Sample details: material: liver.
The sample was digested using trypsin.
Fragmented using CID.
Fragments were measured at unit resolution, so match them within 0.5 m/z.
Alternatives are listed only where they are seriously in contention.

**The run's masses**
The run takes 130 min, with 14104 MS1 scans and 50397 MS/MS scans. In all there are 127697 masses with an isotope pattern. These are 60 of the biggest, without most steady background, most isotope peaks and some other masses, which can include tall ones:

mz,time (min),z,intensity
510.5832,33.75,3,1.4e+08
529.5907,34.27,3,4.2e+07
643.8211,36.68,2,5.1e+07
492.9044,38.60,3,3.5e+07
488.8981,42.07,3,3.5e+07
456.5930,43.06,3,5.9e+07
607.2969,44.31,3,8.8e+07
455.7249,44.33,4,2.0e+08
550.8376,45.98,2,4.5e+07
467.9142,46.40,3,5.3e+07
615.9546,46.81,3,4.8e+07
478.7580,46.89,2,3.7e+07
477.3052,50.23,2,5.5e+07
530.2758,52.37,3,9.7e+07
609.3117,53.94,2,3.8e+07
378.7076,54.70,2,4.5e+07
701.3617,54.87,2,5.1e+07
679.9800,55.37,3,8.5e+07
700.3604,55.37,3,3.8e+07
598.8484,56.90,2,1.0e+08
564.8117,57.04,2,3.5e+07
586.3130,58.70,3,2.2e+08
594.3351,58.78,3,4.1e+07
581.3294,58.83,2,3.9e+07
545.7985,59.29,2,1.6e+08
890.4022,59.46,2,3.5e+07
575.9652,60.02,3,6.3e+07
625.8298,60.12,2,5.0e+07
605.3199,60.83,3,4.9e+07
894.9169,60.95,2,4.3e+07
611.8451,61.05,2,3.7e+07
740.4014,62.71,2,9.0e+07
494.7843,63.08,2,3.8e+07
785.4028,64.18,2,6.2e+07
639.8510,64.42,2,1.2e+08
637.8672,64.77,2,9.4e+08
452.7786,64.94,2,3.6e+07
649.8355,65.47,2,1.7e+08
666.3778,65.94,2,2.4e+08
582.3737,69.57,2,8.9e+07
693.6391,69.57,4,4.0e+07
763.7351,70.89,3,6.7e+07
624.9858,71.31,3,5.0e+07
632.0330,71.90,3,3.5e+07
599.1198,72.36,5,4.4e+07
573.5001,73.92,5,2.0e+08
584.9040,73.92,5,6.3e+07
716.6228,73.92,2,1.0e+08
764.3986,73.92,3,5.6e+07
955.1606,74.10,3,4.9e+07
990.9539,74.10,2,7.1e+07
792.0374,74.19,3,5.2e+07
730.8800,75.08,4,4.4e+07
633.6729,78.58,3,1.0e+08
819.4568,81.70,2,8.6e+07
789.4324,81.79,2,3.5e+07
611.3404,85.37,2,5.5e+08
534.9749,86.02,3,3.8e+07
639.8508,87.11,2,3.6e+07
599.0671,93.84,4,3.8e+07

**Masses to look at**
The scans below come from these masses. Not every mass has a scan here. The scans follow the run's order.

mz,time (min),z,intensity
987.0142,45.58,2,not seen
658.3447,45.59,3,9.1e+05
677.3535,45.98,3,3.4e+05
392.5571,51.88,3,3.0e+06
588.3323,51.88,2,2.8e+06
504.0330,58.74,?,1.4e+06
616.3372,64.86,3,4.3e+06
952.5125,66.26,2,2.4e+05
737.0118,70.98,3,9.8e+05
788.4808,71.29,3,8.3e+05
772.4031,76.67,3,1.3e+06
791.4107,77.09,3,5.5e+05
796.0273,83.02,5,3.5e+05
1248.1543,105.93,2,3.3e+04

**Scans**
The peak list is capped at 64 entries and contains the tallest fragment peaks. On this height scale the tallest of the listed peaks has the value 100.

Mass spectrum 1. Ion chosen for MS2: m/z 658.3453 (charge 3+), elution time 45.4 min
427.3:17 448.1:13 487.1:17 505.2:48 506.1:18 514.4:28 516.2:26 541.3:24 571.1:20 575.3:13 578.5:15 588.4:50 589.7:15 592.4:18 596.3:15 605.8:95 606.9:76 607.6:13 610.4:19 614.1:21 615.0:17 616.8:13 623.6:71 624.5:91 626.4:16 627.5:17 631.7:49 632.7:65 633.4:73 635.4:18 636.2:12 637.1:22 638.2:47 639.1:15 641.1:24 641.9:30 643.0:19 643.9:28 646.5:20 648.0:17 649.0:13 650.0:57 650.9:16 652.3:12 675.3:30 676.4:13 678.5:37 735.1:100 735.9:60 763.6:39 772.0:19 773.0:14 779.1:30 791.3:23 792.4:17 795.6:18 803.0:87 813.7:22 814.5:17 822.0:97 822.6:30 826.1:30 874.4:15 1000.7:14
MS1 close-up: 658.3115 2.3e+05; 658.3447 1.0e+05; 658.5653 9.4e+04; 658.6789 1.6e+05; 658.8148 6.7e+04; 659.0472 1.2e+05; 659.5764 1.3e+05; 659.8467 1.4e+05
Peak assignments:
- y4, 448.1
- y5 +G, 505.2
- y7 +GL, 675.3
- y11^2+, 514.4
- y13^2+ +GE, 607.6
- b13^2+, 650.0
- b14^2+ +G, 678.5
- b15^2+ +L, 735.1
- b16^2+ +G, 763.6
- y5 isotope, 506.1
- y7 isotope, 676.4
Peptide call: RAGNVVYGEPIAAGLGTDGR
Match confidence: highly likely
Next best: -

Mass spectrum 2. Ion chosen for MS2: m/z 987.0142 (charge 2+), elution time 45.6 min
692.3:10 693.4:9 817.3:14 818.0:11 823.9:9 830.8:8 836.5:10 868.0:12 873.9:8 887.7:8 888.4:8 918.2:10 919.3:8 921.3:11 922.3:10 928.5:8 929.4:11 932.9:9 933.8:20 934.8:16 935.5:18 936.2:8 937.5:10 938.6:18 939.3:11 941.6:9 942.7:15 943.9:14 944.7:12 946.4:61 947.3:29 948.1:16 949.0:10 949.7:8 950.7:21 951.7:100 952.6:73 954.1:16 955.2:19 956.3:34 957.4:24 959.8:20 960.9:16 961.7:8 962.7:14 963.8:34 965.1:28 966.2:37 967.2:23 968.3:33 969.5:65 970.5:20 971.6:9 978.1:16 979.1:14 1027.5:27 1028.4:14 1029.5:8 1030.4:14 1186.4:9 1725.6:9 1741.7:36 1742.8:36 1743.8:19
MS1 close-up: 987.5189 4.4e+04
Peak assignments:
- y11, 1027.5
- b9, 946.4
- b18, 1741.7
- b9-H2O, 928.5
- b9-NH3, 929.4
- y9 or b8, 817.3
- prec-H2O^2+, 978.1
- b9 isotope, 947.3
- y11 isotope, 1028.4
- b18 isotope, 1742.8
Peptide call: RAGNVVYGEPIAAGLGTDGR
Match confidence: about even
Next best: -

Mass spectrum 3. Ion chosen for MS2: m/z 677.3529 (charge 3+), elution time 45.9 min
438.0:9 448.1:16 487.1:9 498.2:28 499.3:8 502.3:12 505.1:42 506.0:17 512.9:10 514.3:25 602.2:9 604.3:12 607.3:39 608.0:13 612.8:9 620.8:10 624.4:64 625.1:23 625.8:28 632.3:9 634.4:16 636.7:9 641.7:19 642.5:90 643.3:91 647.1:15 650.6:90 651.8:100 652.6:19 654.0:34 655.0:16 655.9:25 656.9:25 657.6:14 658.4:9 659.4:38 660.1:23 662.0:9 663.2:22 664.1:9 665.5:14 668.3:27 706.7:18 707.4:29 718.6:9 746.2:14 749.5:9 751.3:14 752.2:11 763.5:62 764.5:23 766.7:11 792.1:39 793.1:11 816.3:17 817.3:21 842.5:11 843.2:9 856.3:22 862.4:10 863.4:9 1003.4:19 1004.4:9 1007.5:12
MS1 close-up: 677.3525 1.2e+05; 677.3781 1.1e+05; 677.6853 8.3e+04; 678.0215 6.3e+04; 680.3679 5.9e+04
Peak assignments: no ion series assigned
Peptide call: unassigned

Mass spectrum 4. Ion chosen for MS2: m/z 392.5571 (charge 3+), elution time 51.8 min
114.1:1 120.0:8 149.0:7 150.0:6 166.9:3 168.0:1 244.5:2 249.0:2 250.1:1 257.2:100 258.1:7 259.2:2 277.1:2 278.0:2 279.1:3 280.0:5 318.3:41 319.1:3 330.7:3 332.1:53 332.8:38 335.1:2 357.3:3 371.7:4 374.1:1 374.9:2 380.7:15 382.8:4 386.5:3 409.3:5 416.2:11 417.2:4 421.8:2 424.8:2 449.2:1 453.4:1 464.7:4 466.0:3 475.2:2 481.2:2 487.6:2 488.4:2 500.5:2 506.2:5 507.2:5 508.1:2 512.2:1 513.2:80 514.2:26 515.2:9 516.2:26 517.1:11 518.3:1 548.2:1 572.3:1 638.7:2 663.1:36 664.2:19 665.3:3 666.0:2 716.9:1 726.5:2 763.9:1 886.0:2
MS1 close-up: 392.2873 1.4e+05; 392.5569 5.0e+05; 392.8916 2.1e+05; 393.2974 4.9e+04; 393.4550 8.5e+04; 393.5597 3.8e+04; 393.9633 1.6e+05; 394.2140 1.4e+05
Peak assignments:
- y4, 416.2
- y5 +P, 513.2
- y5^2+, 257.2
- y6^2+ +F, 330.7
- b4, 516.2
- b5 +F, 663.1
- b5^2+, 332.1
- b6^2+ +P, 380.7
- b7^2+ +G, 409.3
- Imm-F, 120.0
- y4 isotope, 417.2
- y5 isotope, 514.2
- b4 isotope, 517.1
- b5 isotope, 664.2
Peptide call: DRPFFPGLVK
Match confidence: highly likely
Next best: -

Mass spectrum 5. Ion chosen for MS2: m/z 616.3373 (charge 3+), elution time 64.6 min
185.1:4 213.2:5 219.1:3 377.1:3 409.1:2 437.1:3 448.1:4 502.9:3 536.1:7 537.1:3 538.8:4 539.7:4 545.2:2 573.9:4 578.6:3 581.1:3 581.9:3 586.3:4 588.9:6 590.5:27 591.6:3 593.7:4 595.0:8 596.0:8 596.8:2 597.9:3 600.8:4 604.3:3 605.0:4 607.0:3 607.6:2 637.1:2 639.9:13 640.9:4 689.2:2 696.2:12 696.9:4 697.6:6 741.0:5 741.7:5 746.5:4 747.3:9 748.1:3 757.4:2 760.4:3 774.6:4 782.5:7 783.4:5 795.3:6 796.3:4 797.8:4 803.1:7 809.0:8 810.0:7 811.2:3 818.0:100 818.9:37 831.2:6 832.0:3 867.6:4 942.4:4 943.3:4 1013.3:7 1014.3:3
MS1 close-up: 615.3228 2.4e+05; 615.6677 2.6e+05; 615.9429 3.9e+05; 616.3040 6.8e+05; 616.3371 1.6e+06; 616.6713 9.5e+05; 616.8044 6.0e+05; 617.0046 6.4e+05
Peak assignments:
- y4, 590.5
- y8^2+, 538.8
- y9^2+ +D, 596.0
- y10^2+ +S, 639.9
- y11^2+ +L, 696.2
- y12^2+ +T, 747.3
- y13^2+ +A, 782.5
- y14^2+ +A, 818.0
- y15^2+ +V, 867.6
- b2 +IV, 213.2
- y4 isotope, 591.6
Peptide call: IVAATLSDPELFKEWK
Match confidence: almost certain
Next best: -

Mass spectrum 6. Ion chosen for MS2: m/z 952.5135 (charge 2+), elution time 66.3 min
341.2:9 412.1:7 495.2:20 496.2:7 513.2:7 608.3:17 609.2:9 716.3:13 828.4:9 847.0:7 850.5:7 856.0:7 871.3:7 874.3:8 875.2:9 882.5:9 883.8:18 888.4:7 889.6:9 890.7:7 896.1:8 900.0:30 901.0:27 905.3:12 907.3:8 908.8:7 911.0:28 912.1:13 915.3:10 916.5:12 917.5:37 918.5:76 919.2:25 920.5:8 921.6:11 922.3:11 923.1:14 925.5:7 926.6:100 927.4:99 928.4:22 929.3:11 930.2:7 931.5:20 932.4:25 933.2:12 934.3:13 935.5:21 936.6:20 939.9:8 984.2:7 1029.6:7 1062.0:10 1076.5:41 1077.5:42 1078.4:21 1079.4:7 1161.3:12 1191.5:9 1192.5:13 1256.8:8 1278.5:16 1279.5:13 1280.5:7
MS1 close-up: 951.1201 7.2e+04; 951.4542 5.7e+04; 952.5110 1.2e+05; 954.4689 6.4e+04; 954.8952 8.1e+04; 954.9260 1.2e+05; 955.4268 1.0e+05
Peak assignments: no ion series assigned
Peptide call: unknown

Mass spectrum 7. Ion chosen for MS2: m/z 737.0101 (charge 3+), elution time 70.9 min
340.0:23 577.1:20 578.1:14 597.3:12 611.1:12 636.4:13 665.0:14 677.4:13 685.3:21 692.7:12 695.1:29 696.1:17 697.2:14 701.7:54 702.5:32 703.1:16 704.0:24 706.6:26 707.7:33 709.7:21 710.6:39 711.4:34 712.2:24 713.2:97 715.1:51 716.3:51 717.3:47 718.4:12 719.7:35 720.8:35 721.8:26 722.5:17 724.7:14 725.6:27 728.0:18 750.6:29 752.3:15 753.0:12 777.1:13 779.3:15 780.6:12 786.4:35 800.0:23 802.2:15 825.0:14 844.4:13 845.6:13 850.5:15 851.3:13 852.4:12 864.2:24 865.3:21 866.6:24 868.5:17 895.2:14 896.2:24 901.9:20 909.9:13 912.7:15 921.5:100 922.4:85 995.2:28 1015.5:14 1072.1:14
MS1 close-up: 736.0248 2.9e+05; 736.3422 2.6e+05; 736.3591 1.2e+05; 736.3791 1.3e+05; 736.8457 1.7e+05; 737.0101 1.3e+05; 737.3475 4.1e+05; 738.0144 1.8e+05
Peak assignments:
- y11^2+, 636.4
- y13^2+ +DI, 750.6
- y14^2+ +V, 800.0
- y15^2+ +Q, 864.2
- y16^2+ +D, 921.5
- y17^2+ +F, 995.2
- b4, 611.1
- b12^2+, 713.2
Peptide call: (+57.02)-YFDQVDISNGLDWSLDHK
Match confidence: less likely
Next best: -

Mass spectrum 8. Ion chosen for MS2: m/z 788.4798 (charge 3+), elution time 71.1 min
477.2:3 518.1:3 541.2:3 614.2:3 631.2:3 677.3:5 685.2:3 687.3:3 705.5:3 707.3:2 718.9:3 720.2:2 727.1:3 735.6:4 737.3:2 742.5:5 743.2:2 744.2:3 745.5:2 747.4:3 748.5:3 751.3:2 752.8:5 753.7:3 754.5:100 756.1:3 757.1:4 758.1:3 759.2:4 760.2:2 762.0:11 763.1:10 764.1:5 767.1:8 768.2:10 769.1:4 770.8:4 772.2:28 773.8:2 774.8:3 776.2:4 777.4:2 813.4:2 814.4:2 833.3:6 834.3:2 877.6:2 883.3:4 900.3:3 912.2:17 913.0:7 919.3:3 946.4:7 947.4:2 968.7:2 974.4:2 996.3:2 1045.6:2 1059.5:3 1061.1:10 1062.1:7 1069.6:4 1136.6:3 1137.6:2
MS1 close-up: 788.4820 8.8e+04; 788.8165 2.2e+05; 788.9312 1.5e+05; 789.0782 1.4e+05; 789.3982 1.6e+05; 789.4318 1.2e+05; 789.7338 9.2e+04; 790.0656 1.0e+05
Peak assignments:
- y17^2+, 912.2
- y20^2+ +GQL, 1061.1
- b5, 541.2
- b15-H2O^2+, 767.1
Peptide call: (+57.02)-GKGQLPPGPKPLPILGNLLQLR
Match confidence: less likely
Next best: -

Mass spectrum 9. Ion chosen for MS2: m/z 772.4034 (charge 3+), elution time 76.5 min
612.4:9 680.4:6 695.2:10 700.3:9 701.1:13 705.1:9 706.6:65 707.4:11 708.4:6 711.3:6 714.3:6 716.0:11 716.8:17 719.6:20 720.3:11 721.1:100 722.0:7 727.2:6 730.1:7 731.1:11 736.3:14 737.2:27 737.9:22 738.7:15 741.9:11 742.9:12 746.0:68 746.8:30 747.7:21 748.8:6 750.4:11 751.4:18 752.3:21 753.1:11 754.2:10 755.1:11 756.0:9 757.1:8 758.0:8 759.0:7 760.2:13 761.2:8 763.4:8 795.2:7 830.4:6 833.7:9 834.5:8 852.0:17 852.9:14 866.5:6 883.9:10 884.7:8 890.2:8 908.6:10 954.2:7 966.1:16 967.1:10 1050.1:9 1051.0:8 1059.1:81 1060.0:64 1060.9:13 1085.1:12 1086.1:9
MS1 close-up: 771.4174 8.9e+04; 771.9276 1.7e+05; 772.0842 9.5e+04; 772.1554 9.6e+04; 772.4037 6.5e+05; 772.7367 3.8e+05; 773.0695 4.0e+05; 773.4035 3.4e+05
Peak assignments:
- y14^2+, 852.0
- y15^2+ +L, 908.6
- y16^2+ +D, 966.1
- y17^2+ +W, 1059.1
- y17^3+, 706.6
- b10^2+, 612.4
- b12^2+ +TD, 720.3
- b18^2+, 1085.1
- b7-H2O, 866.5
Peptide call: VVWDLDRPLETDC(+57.02)TLELLK
Match confidence: almost certain
Next best: -

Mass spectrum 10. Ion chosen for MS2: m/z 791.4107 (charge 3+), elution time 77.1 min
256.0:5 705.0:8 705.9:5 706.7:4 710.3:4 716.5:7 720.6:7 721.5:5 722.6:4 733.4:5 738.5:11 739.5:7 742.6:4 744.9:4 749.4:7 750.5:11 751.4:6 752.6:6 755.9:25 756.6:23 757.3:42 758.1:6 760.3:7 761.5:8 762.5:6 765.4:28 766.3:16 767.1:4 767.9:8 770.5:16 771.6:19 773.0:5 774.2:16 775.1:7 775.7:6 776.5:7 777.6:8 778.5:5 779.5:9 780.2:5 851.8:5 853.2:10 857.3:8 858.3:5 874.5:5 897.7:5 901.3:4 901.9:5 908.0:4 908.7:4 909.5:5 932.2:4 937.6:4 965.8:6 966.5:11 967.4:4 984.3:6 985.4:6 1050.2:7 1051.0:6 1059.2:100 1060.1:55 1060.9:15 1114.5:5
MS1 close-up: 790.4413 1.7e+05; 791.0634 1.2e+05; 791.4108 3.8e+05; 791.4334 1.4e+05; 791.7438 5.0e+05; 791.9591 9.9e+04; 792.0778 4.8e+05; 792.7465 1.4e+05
Peak assignments:
- y15^2+, 908.7
- y17^2+ +WD, 1059.2
- b2 +(+57.02)-VV, 256.0
- a6, 757.3
Peptide call: (+57.02)-VVWDLDRPLETDC(+57.02)TLELLK
Match confidence: less likely
Next best: -

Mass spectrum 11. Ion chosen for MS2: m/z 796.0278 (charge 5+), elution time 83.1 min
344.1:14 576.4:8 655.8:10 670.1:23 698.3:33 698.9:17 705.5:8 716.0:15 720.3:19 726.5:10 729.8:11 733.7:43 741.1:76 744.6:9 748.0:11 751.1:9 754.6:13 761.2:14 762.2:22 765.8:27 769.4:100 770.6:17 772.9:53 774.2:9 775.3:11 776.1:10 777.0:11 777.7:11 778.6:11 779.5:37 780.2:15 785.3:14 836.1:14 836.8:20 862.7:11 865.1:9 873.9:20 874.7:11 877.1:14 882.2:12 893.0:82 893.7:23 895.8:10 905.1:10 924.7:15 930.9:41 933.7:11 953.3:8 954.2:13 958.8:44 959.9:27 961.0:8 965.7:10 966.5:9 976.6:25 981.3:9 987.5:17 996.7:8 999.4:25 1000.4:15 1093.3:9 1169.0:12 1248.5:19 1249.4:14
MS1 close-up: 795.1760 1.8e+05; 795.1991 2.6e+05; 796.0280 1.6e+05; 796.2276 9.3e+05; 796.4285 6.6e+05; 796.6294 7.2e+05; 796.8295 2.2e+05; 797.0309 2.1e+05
Peak assignments: no ion series assigned
Peptide call: unknown

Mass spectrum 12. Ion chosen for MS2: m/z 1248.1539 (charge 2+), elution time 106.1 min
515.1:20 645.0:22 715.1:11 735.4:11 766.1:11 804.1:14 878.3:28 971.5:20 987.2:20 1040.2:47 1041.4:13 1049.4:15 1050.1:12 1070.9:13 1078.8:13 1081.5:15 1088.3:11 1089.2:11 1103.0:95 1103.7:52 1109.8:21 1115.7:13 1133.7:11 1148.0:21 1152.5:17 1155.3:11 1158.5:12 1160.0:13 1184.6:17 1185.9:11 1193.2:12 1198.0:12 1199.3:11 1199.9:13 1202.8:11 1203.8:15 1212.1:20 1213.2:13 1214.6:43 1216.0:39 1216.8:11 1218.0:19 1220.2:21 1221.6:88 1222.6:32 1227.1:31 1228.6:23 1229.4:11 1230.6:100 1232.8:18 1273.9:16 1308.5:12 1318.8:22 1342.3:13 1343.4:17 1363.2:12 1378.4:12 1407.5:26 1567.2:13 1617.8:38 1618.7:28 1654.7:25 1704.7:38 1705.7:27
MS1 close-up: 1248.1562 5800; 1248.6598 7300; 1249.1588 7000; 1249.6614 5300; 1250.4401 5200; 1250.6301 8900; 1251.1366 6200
Peak assignments:
- y6, 735.4
- y9 +QDA, 1049.4
- y13, 1407.5
- y15 +PL, 1617.8
- y16 +S, 1704.7
- y21^2+, 1133.7
- b5, 515.1
- b8 +FES, 878.3
- b10 +PL, 1088.3
- b12-H2O, 1228.6
- b12-H2O isotope, 1229.4
- y15 isotope, 1618.7
- y16 isotope, 1705.7
Peptide call: (+57.02)-TATALFESPLSATVQDALQSFLK
Match confidence: less likely
Next best: -

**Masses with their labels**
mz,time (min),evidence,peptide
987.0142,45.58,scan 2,RAGNVVYGEPIAAGLGTDGR (uncertain)
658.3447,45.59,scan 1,RAGNVVYGEPIAAGLGTDGR
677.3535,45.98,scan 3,unknown
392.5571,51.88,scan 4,DRPFFPGLVK
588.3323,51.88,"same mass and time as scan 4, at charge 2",DRPFFPGLVK
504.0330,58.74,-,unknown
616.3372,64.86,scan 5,IVAATLSDPELFKEWK
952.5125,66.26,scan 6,unknown
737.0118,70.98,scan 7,(+57.02)-YFDQVDISNGLDWSLDHK (only a guess)
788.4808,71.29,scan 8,(+57.02)-GKGQLPPGPKPLPILGNLLQLR (only a guess)
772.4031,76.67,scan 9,VVWDLDRPLETDC(+57.02)TLELLK
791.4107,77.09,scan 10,(+57.02)-VVWDLDRPLETDC(+57.02)TLELLK (only a guess)
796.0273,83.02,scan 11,unknown
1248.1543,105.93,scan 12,(+57.02)-TATALFESPLSATVQDALQSFLK (only a guess)